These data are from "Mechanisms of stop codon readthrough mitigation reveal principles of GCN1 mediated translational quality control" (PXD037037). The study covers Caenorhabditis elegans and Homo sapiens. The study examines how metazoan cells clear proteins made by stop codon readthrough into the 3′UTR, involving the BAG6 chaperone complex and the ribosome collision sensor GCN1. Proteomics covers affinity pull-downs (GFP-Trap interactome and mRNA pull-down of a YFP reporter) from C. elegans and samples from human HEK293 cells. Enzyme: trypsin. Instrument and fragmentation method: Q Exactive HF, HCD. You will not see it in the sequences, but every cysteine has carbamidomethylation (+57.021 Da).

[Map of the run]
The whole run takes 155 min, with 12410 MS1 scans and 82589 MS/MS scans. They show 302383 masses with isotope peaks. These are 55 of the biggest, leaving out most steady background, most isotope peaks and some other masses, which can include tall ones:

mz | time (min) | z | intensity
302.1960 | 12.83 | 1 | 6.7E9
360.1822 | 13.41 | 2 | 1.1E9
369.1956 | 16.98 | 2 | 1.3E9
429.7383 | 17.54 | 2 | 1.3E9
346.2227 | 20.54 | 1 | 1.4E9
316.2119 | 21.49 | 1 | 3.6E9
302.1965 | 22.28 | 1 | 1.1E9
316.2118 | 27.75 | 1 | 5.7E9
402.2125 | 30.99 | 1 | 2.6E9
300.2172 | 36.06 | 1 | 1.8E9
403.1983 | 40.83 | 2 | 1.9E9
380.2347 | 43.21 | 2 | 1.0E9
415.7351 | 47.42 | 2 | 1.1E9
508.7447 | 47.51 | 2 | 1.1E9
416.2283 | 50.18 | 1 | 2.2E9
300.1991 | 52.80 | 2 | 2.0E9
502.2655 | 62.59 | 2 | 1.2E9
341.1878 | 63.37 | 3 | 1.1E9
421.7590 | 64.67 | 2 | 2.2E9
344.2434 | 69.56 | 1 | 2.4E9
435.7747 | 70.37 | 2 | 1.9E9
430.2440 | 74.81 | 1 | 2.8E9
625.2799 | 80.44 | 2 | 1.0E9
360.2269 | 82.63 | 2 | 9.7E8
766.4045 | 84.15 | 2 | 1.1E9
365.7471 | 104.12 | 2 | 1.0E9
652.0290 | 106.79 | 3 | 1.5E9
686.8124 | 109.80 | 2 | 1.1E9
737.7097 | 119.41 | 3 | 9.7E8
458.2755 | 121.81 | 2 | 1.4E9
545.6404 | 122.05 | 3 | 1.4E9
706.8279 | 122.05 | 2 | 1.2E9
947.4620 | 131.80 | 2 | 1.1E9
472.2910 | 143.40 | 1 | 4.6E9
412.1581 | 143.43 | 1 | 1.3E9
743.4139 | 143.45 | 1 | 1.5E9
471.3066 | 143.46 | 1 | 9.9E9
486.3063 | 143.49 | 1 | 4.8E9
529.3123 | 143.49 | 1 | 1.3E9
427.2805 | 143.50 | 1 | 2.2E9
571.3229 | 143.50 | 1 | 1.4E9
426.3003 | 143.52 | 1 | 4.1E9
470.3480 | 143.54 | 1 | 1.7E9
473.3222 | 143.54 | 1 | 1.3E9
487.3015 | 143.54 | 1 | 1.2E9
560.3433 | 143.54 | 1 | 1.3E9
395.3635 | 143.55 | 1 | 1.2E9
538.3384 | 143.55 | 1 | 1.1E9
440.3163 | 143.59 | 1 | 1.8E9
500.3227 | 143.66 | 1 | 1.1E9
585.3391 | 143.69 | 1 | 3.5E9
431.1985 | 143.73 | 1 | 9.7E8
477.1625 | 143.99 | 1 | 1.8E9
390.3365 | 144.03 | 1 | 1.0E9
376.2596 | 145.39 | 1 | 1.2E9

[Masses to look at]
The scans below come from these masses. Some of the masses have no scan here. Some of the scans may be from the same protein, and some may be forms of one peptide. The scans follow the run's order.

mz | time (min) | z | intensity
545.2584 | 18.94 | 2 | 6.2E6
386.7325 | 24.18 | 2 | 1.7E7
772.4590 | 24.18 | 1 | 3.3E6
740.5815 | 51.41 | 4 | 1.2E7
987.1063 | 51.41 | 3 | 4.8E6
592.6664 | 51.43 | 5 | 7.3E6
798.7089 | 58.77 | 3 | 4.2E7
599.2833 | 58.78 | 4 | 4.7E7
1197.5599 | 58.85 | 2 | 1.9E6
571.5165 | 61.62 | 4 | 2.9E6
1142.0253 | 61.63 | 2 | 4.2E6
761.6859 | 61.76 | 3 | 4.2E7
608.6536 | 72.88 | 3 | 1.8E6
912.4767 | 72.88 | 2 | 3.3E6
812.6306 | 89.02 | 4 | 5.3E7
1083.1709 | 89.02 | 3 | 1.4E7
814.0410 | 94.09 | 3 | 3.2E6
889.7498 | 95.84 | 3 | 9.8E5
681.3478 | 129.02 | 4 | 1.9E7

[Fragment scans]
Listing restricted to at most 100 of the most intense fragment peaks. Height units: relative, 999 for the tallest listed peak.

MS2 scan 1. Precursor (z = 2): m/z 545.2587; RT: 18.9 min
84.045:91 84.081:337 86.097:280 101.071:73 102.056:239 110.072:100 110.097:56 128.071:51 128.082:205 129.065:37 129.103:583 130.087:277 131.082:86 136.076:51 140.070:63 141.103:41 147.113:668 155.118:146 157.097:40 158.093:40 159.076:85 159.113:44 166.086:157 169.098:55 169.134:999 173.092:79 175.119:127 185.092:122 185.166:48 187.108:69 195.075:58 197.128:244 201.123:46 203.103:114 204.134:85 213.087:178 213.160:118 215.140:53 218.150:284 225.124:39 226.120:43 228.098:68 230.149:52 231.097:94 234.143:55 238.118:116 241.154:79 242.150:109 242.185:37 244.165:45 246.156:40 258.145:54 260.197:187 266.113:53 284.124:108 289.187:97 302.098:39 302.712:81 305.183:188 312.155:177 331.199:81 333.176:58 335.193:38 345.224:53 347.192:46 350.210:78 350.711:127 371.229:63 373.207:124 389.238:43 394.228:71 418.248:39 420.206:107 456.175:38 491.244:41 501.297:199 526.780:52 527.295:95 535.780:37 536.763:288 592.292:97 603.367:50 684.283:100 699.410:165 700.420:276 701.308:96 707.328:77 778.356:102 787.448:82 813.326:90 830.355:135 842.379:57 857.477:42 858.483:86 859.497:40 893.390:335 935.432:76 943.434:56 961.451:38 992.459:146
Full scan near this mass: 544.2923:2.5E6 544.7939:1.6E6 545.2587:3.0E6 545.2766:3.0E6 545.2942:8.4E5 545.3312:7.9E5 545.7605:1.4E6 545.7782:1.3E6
Rank 1: PVDADTASDAK
How sure: 99%
Marked peaks:
84.081: imm K-NH3
129.103: y1-H2O
130.087: y1-NH3
147.113: y1
169.134: a2
197.128: b2
201.123: y2-NH3
218.150: y2
302.098: internal DAD
312.155: b3
333.176: y3
420.206: y4
491.244: y5
592.292: y6
707.328: y7
778.356: y8
893.390: y9
992.459: y10

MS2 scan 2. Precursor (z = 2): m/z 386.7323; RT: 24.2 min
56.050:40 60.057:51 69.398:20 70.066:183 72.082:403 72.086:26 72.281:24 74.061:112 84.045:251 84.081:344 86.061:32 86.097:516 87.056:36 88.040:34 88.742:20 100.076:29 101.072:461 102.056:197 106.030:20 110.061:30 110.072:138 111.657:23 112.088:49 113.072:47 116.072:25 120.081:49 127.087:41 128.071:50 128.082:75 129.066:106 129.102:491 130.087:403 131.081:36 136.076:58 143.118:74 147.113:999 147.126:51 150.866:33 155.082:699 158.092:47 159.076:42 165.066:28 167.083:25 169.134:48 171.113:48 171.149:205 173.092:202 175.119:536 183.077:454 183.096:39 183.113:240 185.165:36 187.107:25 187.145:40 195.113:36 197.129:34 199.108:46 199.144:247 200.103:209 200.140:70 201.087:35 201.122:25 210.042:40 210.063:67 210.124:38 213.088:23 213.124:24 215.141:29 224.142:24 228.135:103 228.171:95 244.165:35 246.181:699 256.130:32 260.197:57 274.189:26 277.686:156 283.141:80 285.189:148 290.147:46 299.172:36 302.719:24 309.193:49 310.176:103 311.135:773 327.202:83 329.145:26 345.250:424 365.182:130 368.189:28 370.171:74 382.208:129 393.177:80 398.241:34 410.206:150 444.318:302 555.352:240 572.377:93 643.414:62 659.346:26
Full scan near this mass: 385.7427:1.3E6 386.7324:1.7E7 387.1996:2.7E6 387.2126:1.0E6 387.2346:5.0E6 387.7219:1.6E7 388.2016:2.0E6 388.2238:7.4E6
Rank 1: EAQVVVK
How sure: 95%
Marked peaks:
72.082: imm V
84.045: imm E-H2O
84.081: imm K-NH3
101.072: imm Q
102.056: a1
129.102: y1-H2O
130.087: y1-NH3
147.113: y1
171.149: internal VV-CO
173.092: a2
183.077: b2-H2O
199.144: internal VV
200.103: internal AQ
200.140: internal QV-CO
201.087: b2
228.135: internal QV
228.171: y2-H2O
246.181: y2
299.172: internal AQV
311.135: b3-H2O
327.202: internal QVV
329.145: b3
345.250: y3
398.241: internal AQVV
410.206: b4-H2O
444.318: y4
555.352: y5-NH3
572.377: y5
643.414: y6

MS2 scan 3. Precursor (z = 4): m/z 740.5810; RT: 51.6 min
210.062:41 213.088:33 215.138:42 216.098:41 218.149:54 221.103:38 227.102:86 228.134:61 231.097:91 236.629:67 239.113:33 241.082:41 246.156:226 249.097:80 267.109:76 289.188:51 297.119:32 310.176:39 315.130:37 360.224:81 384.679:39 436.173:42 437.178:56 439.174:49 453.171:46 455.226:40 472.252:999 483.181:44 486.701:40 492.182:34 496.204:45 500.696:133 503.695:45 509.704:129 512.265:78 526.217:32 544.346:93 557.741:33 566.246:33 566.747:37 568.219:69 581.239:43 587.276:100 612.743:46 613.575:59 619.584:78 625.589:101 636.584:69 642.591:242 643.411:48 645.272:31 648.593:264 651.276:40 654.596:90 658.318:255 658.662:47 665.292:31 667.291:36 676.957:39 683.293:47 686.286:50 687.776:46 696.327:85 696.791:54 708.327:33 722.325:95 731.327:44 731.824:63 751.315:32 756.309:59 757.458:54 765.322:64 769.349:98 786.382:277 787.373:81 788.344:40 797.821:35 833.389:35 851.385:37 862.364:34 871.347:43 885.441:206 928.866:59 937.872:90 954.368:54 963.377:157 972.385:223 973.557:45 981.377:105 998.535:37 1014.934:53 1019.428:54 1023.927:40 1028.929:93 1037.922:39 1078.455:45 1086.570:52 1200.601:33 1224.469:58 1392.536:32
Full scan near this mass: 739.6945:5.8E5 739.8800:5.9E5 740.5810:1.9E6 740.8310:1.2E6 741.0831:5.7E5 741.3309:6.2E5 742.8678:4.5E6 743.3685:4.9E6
Rank 1: EESHSSEHTEAPAHTEDSIVQADPEAR
How sure: 99%
Marked peaks:
213.088: internal DP
221.103: internal HT-H2O
227.102: internal PE
228.134: internal VQ
231.097: a2
236.629: y4++
239.113: internal HT
241.082: b2-H2O
246.156: y2
315.130: internal QAD
384.679: y7-H2O++
453.171: b8-H2O++
455.226: y4-NH3
472.252: y4
483.181: b4
503.695: b9-H2O++
568.219: b10-H2O++
587.276: y5
612.743: b11++
625.589: b17+++
651.276: internal PAHTED
654.596: b18+++
658.318: y6
687.776: b13-H2O++
696.791: b13++
756.309: b14-H2O++
765.322: b14++
769.349: y7-NH3
786.382: y7
862.364: b24+++
871.347: b16-H2O++
885.441: y8
928.866: b17-H2O++
937.872: b17++
972.385: b18-H2O++
981.377: b18++
998.535: y9
1028.929: b19-H2O++
1037.922: b19++
1078.455: b20-H2O++
1200.601: y11
1224.469: b11
Another precursor seems to contribute: EHQEHNNELNSQNVALAAAK (3+), giving y2 218.149, b2 267.109, y3 289.188, y4 360.224, y6 544.346, y7 643.411, y8 757.458

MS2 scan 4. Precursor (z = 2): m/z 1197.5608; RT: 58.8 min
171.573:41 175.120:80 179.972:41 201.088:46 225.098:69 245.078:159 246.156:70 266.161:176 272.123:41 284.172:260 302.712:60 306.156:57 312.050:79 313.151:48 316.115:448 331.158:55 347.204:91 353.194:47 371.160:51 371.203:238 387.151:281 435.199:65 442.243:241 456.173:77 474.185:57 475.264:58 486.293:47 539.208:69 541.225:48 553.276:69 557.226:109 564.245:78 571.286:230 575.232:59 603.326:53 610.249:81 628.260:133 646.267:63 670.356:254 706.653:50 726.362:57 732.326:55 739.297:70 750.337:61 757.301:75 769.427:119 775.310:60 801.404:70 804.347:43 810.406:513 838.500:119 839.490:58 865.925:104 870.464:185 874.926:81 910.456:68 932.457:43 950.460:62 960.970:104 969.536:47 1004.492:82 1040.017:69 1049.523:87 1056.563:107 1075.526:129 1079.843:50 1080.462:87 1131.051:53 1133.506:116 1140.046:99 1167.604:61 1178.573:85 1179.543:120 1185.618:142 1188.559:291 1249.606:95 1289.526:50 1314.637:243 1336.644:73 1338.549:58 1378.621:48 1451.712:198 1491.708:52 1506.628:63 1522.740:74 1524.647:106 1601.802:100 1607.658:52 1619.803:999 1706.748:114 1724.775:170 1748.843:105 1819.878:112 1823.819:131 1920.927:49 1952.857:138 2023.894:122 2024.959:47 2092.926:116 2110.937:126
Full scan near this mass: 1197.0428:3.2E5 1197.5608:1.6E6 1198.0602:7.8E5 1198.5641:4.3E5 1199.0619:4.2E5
Rank 1: DEAASTAEPAHEESVTVVEASHK
How sure: 99%
Marked peaks:
201.088: internal EA
225.098: internal SH
245.078: b2
266.161: y2-H2O
272.123: internal EAA
284.172: y2
306.156: internal PAH
316.115: b3
353.194: y3-H2O
371.203: y3
387.151: b4
435.199: internal EPAH
442.243: y4
456.173: b5-H2O
474.185: b5
553.276: y5-H2O
557.226: b6-H2O
564.245: internal PAHEE
571.286: y5
575.232: b6
628.260: b7-H2O
646.267: b7
670.356: y6
726.362: y13++
757.301: b8-H2O
769.427: y7
775.310: b8
801.404: y15-H2O++
804.347: b16-H2O++
810.406: y15++
865.925: y16-H2O++
870.464: y8
874.926: y16++
910.456: y17++
960.970: y18++
969.536: y9
1004.492: y19++
1040.017: y20++
1056.563: y10
1075.526: y21++
1080.462: b11
1131.051: y22-H2O++
1140.046: y22++
1167.604: y11-H2O
1185.618: y11
1188.559: precursor-H2O++
1314.637: y12
1338.549: b13
1451.712: y13
1506.628: b15-H2O
1522.740: y14
1524.647: b15
1601.802: y15-H2O
1607.658: b16-H2O
1619.803: y15
1706.748: b17-H2O
1724.775: b17
1748.843: y16
1819.878: y17
1823.819: b18
1920.927: y18
1952.857: b19
2023.894: b20
2092.926: b21-H2O
2110.937: b21

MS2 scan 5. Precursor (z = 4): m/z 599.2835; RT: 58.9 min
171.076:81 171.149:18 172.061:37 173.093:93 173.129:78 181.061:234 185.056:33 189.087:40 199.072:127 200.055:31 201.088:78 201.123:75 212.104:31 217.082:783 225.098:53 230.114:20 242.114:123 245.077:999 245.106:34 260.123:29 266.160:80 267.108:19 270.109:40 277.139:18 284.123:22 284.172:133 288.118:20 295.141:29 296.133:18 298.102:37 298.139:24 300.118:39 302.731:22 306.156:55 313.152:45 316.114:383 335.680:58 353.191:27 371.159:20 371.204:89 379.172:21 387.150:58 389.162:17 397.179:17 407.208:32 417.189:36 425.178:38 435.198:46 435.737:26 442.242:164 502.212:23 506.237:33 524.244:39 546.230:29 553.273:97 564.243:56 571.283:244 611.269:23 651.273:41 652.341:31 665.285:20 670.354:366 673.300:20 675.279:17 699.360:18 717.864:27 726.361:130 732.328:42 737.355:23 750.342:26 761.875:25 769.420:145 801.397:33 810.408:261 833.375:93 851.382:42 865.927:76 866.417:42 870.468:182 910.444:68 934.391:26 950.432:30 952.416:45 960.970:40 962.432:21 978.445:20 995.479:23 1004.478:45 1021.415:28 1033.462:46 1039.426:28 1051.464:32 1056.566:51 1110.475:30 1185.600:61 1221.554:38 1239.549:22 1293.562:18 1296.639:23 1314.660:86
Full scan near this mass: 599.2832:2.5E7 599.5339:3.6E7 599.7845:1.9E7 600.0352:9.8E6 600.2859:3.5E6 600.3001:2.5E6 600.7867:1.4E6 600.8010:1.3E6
The same neutral mass as scan 4, in a different charge state and at about the same time. The peaks in common include scan 4's y10, y11, y12, y13++, y15++, y17++, y18++ and y19++.
Rank 1: DEAASTAEPAHEESVTVVEASHK
How sure: 99%
Marked peaks:
171.076: internal ST-H2O
173.093: internal TA
173.129: internal VT-CO
189.087: internal ST
201.088: internal EA
201.123: internal VT
212.104: internal AAS-H2O
217.082: a2
225.098: internal SH
230.114: internal AAS
242.114: internal AST-H2O
245.077: b2
260.123: internal AST
266.160: y2-H2O
267.108: internal HE
277.139: y5-H2O++
284.172: y2
288.118: a3
296.133: internal ASH
298.102: b3-H2O
298.139: internal AEP
306.156: internal PAH
316.114: b3
335.680: y6++
353.191: y3-H2O
371.204: y3
387.150: b4
425.178: internal EASH
435.198: internal EPAH
435.737: y8++
442.242: y4
553.273: y5-H2O
564.243: internal PAHEE
571.283: y5
651.273: internal PAHEES
652.341: y6-H2O
670.354: y6
726.361: y13++
761.875: y14++
769.420: y7
801.397: y15-H2O++
810.408: y15++
865.927: y16-H2O++
866.417: y16-NH3++
870.468: y8
910.444: y17++
960.970: y18++
995.479: y19-H2O++
1004.478: y19++
1056.566: y10
1185.600: y11
1296.639: y12-H2O
1314.660: y12

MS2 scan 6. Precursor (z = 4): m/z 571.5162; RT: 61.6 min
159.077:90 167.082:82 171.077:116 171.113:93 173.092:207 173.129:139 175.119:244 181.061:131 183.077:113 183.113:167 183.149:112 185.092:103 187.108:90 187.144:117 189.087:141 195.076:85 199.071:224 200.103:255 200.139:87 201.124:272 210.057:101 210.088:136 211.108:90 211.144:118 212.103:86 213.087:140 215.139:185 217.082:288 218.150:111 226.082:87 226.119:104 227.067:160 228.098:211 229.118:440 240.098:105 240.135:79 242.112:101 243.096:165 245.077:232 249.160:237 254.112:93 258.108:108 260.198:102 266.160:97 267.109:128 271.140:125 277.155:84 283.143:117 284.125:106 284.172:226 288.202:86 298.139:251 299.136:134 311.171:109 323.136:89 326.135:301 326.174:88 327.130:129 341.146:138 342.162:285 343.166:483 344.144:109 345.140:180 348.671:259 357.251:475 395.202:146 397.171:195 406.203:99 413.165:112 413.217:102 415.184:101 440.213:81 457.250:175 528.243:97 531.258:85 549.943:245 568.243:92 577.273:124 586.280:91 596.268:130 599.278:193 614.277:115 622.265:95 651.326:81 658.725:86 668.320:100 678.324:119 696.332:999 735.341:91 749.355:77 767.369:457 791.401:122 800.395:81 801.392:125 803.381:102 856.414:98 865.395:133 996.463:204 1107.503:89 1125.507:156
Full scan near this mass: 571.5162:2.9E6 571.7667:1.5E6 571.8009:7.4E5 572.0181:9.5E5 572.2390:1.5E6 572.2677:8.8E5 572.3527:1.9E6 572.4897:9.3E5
Rank 1: EDVAQATSEQVETQAPADEHK
How sure: 99%
Marked peaks:
217.082: a2
227.067: b2-H2O
240.135: internal APA
245.077: b2
266.160: y2-H2O
271.140: internal AQA
284.125: internal PAD
284.172: y2
326.135: b3-H2O
327.130: internal SEQ-H2O
344.144: b3
345.140: internal SEQ
348.671: y6++
395.202: y3-H2O
397.171: b4-H2O
413.165: internal PADE
413.217: y3
415.184: b4
528.243: y4
586.280: a6
596.268: b6-H2O
599.278: y5
614.277: b6
668.320: y12-NH3++
678.324: y6-H2O
696.332: y6
749.355: y7-H2O
767.369: y7
996.463: y9
1107.503: y10-H2O
1125.507: y10

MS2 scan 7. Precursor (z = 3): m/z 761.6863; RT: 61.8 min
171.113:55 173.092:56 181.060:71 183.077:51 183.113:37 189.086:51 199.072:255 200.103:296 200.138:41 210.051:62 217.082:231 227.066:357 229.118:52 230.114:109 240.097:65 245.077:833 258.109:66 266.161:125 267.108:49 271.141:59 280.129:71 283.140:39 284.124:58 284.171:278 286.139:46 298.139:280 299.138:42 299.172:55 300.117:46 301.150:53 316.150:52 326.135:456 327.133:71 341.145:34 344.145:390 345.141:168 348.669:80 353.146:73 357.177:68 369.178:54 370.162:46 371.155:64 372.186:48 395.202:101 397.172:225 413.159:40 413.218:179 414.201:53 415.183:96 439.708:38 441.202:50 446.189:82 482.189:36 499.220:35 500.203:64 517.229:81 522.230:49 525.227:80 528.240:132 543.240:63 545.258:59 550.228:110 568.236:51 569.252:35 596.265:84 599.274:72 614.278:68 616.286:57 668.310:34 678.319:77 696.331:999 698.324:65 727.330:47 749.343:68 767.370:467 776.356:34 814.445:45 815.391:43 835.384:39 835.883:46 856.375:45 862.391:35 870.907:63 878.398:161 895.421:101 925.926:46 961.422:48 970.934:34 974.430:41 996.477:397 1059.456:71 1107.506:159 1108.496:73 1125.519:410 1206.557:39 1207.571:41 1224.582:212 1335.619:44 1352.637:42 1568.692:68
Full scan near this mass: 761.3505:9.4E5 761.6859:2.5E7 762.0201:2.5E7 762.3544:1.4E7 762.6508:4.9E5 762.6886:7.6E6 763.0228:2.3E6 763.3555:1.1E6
The same neutral mass as scan 6, at another charge and at about the same time. The peaks in common include scan 6's y3, y4, y5, y6, y6++, y7, y9 and y10.
Rank 1: EDVAQATSEQVETQAPADEHK
How sure: 99%
Marked peaks:
171.113: internal VA
173.092: internal AT
189.086: internal TS
200.103: internal AQ
217.082: a2
227.066: b2-H2O
229.118: internal VE
230.114: internal TQ
240.097: internal EQ-H2O
245.077: b2
258.109: internal EQ
266.161: y2-H2O
267.108: internal EH
271.141: internal AQA
283.140: internal QAT-H2O
284.124: internal PAD
284.171: y2
286.139: internal DVA
299.172: internal VAQ
301.150: internal QAT
316.150: a3
326.135: b3-H2O
344.145: b3
345.141: internal SEQ
348.669: y6++
357.177: internal EQV
372.186: internal AQAT
395.202: y3-H2O
397.172: b4-H2O
413.218: y3
415.183: b4
439.708: y8-NH3++
446.189: internal TSEQ
525.227: b5-H2O
528.240: y4
543.240: b5
550.228: internal PADEH
596.265: b6-H2O
599.274: y5
614.278: b6
668.310: y12-NH3++
678.319: y6-H2O
696.331: y6
767.370: y7
776.356: y14-NH3++
835.384: y15++
835.883: y15++ 13C
862.391: y16-NH3++
870.907: y16++
878.398: y8-NH3
895.421: y8
925.926: y17-H2O++
996.477: y9
1059.456: b10
1107.506: y10-H2O
1108.496: y10-NH3
1125.519: y10
1206.557: y11-H2O
1207.571: y11-NH3
1224.582: y11
1335.619: y12-NH3
1352.637: y12
1568.692: y14

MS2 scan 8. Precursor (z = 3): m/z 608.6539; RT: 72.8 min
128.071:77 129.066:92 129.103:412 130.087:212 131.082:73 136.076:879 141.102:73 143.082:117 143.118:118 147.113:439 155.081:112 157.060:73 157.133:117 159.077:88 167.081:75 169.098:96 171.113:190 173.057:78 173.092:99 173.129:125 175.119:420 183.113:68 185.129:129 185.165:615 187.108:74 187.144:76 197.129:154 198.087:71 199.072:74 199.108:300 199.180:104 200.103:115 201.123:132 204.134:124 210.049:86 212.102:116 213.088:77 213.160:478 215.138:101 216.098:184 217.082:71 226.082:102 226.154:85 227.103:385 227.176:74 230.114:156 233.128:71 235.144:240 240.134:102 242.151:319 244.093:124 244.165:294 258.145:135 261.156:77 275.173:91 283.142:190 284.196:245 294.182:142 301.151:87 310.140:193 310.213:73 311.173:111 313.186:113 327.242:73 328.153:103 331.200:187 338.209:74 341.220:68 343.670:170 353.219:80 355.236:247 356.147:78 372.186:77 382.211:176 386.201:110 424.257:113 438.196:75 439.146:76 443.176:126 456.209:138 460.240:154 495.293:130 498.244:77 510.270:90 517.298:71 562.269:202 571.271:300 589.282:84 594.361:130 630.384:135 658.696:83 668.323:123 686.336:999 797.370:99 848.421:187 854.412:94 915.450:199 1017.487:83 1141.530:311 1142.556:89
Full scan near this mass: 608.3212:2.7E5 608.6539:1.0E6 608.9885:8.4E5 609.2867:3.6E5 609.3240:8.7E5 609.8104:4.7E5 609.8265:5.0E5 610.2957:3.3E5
Rank 1: IVAAVASAPETQPEESPK
How sure: 99%
Marked peaks:
129.103: y1-H2O
130.087: y1-NH3
147.113: y1
185.165: a2
212.102: internal ASA-H2O
213.160: b2
226.154: y2-H2O
230.114: internal ASA
240.134: internal VAS-H2O
242.151: internal VAA
244.165: y2
258.145: internal VAS
284.196: b3
310.140: internal PET-H2O
313.186: y3-H2O
327.242: a4
328.153: internal PET
331.200: y3
341.220: internal VAAV
343.670: y6++
355.236: b4
356.147: internal PEE
443.176: internal PEES
456.209: internal PETQ
460.240: y4
562.269: y10-H2O++
571.271: y10++
589.282: y5
594.361: b7-H2O
668.323: y6-H2O
686.336: y6
797.370: y7-NH3
915.450: y8
1141.530: y10

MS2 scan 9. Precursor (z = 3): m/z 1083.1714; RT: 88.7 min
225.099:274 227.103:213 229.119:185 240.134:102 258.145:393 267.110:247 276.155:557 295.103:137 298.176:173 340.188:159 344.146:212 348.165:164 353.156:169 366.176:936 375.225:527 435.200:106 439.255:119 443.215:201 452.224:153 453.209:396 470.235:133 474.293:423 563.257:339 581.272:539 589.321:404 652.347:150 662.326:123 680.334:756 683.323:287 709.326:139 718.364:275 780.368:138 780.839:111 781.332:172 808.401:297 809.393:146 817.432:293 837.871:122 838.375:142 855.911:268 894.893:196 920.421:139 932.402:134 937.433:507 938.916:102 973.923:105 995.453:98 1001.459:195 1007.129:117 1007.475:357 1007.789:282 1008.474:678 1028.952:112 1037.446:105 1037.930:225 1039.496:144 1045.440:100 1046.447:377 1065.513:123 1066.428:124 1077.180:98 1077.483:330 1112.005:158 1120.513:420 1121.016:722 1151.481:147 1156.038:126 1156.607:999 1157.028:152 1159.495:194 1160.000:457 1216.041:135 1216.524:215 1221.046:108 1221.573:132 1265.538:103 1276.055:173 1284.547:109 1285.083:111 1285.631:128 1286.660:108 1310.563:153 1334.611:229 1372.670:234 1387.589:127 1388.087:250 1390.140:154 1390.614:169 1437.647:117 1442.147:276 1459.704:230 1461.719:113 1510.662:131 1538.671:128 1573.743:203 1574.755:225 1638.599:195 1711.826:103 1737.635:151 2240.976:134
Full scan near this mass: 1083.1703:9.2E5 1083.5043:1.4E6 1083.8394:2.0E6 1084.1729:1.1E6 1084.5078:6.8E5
Rank 1: VEHSQVQEAPSSEEHNSSEPEIVEDVVEK
How sure: 99%
Marked peaks:
225.099: internal HS
227.103: internal EP
229.119: b2
258.145: y2-H2O
267.110: internal EH
276.155: y2
340.188: internal PEI
344.146: internal VED
348.165: b3-H2O
353.156: internal HSQ
366.176: b3
375.225: y3
435.200: b4-H2O
439.255: internal PEIV
443.215: internal VEDV
452.224: internal HSQV
453.209: b4
474.293: y4
563.257: b5-H2O
581.272: b5
589.321: y5
662.326: b6-H2O
680.334: b6
683.323: internal PEIVED
718.364: y6
808.401: b7
817.432: y7
837.871: b15++
838.375: b15++ 13C
855.911: y15++
894.893: b16++
920.421: y16++
937.433: b8
1007.129: y27+++
1008.474: b9
1037.446: b19-H2O++
1037.930: b19-NH3++
1046.447: b19++
1077.180: precursor-H2O+++
1077.483: precursor-NH3+++
1112.005: y20-NH3++
1120.513: y20++
1121.016: y20++ 13C
1156.038: y21++
1156.607: y10
1159.495: b21++
1160.000: b21++ 13C
1216.041: b22++
1276.055: y23-NH3++
1285.631: y11
1372.670: y12
1387.589: b25++
1388.087: b25++ 13C
1390.614: b13-H2O
1459.704: y13
1573.743: y14
1574.755: y14 13C

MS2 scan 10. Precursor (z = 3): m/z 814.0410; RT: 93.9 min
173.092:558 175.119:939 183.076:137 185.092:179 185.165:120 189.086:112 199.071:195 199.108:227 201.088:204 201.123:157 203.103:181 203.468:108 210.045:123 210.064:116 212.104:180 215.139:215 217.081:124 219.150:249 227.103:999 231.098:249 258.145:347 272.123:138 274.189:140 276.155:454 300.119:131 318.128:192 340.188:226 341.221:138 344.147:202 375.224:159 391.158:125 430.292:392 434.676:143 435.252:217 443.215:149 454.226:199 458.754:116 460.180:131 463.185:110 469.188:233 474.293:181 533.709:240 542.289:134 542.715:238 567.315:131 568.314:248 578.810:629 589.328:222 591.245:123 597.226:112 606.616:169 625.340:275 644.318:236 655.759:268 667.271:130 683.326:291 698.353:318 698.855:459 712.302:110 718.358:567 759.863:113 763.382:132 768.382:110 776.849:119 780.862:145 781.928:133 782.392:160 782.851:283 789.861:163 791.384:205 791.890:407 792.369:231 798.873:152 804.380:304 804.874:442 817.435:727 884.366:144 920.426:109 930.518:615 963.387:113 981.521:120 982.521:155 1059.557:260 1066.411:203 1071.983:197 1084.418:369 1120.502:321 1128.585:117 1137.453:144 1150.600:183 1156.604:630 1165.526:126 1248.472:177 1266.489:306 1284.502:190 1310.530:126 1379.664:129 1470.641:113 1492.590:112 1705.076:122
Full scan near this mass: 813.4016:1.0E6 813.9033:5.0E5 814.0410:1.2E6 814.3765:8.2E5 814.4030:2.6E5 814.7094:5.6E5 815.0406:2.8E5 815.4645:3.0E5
Relative to scan 9, the neutral mass is about 807.39 Da lighter. The peaks in common include scan 9's y3, y4, y5, y6, y7, y10, y16++ and y20++. Shifted by that mass: scan 9's b9 to 201.088 (b2 here).
Rank 1: EAPSSEEHNSSEPEIVEDVVEK
How sure: 99%
Marked peaks:
173.092: a2
183.076: b2-H2O
201.088: b2
258.145: y2-H2O
272.123: internal PSS
276.155: y2
340.188: internal PEI
344.147: internal VED
375.224: y3
443.215: internal VEDV
474.293: y4
578.810: y10++
589.328: y5
667.271: internal PSSEEH
683.326: internal PEIVED
718.358: y6
817.435: y7
920.426: y16++
930.518: y8
963.387: b9-H2O
1059.557: y9
1071.983: y19++
1120.502: y20++
1137.453: b11-H2O
1156.604: y10
1266.489: b12-H2O
1284.502: b12
1492.590: b14-H2O

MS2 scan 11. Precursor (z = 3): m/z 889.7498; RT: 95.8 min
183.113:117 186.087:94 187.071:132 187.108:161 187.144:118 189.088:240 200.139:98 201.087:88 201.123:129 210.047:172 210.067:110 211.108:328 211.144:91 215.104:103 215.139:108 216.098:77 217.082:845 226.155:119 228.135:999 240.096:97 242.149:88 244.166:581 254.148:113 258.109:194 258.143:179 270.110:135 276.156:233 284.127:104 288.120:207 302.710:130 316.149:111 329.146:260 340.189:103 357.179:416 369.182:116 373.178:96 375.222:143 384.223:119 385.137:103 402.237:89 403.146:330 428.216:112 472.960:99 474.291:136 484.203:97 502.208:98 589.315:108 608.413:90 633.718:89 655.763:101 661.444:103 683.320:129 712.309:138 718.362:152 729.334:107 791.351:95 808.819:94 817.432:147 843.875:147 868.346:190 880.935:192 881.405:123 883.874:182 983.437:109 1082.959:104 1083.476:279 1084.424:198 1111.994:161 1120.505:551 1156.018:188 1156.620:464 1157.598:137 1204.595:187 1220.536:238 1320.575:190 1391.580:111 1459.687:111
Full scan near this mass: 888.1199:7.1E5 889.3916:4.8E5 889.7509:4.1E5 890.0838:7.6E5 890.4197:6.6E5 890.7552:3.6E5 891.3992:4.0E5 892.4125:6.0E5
Against scan 10, this peptide measures about 227.13 Da heavier. The peaks in common include that scan's y2, y3, y4, y5, y6, y7, y10 and y20++. Moved by the same mass: scan 10's b2 to 428.216 (b4 here).
Rank 1: VQEAPSSEEHNSSEPEIVEDVVEK
How sure: 90%
Marked peaks:
200.139: a2
211.108: b2-NH3
228.135: b2
258.143: y2-H2O
276.156: y2
329.146: internal QEA
340.189: internal PEI
357.179: b3
375.222: y3
428.216: b4
474.291: y4
589.315: y5
683.320: internal PEIVED
718.362: y6
817.432: y7
1111.994: y20-NH3++
1120.505: y20++
1156.018: y21++
1156.620: y10
1220.536: y22++
1459.687: y13

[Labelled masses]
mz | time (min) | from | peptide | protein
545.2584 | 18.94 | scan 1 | PVDADTASDAK | lec-2
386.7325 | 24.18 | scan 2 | EAQVVVK | lec-2
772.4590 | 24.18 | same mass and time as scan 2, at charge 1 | EAQVVVK | lec-2
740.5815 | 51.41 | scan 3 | EESHSSEHTEAPAHTEDSIVQADPEAR | lec-2
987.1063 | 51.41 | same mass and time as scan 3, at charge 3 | EESHSSEHTEAPAHTEDSIVQADPEAR | lec-2
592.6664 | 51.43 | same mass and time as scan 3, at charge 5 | EESHSSEHTEAPAHTEDSIVQADPEAR | lec-2
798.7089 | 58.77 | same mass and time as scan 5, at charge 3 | DEAASTAEPAHEESVTVVEASHK | lec-2
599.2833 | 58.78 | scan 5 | DEAASTAEPAHEESVTVVEASHK | lec-2
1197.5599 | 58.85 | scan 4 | DEAASTAEPAHEESVTVVEASHK | lec-2
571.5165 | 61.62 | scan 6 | EDVAQATSEQVETQAPADEHK | lec-2
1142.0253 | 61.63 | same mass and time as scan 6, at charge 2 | EDVAQATSEQVETQAPADEHK | lec-2
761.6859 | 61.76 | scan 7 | EDVAQATSEQVETQAPADEHK | lec-2
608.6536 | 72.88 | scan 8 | IVAAVASAPETQPEESPK | lec-2
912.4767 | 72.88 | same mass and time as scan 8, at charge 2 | IVAAVASAPETQPEESPK | lec-2
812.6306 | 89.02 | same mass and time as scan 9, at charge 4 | VEHSQVQEAPSSEEHNSSEPEIVEDVVEK | lec-2
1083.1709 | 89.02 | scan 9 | VEHSQVQEAPSSEEHNSSEPEIVEDVVEK | lec-2
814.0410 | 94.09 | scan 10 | EAPSSEEHNSSEPEIVEDVVEK | lec-2
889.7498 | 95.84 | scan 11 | VQEAPSSEEHNSSEPEIVEDVVEK | lec-2
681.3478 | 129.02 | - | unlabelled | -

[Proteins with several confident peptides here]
- Scans 1, 2, 3, 4, 5, 6, 7, 8, 9, 10 and 11: 9 peptides of 32 kDa GBP (lec-2, Q20684). These scans cover residues 29-39, 117-123, 168-194, 521-541, 771-793, 913-941 and 943-960 of its 1245 residues.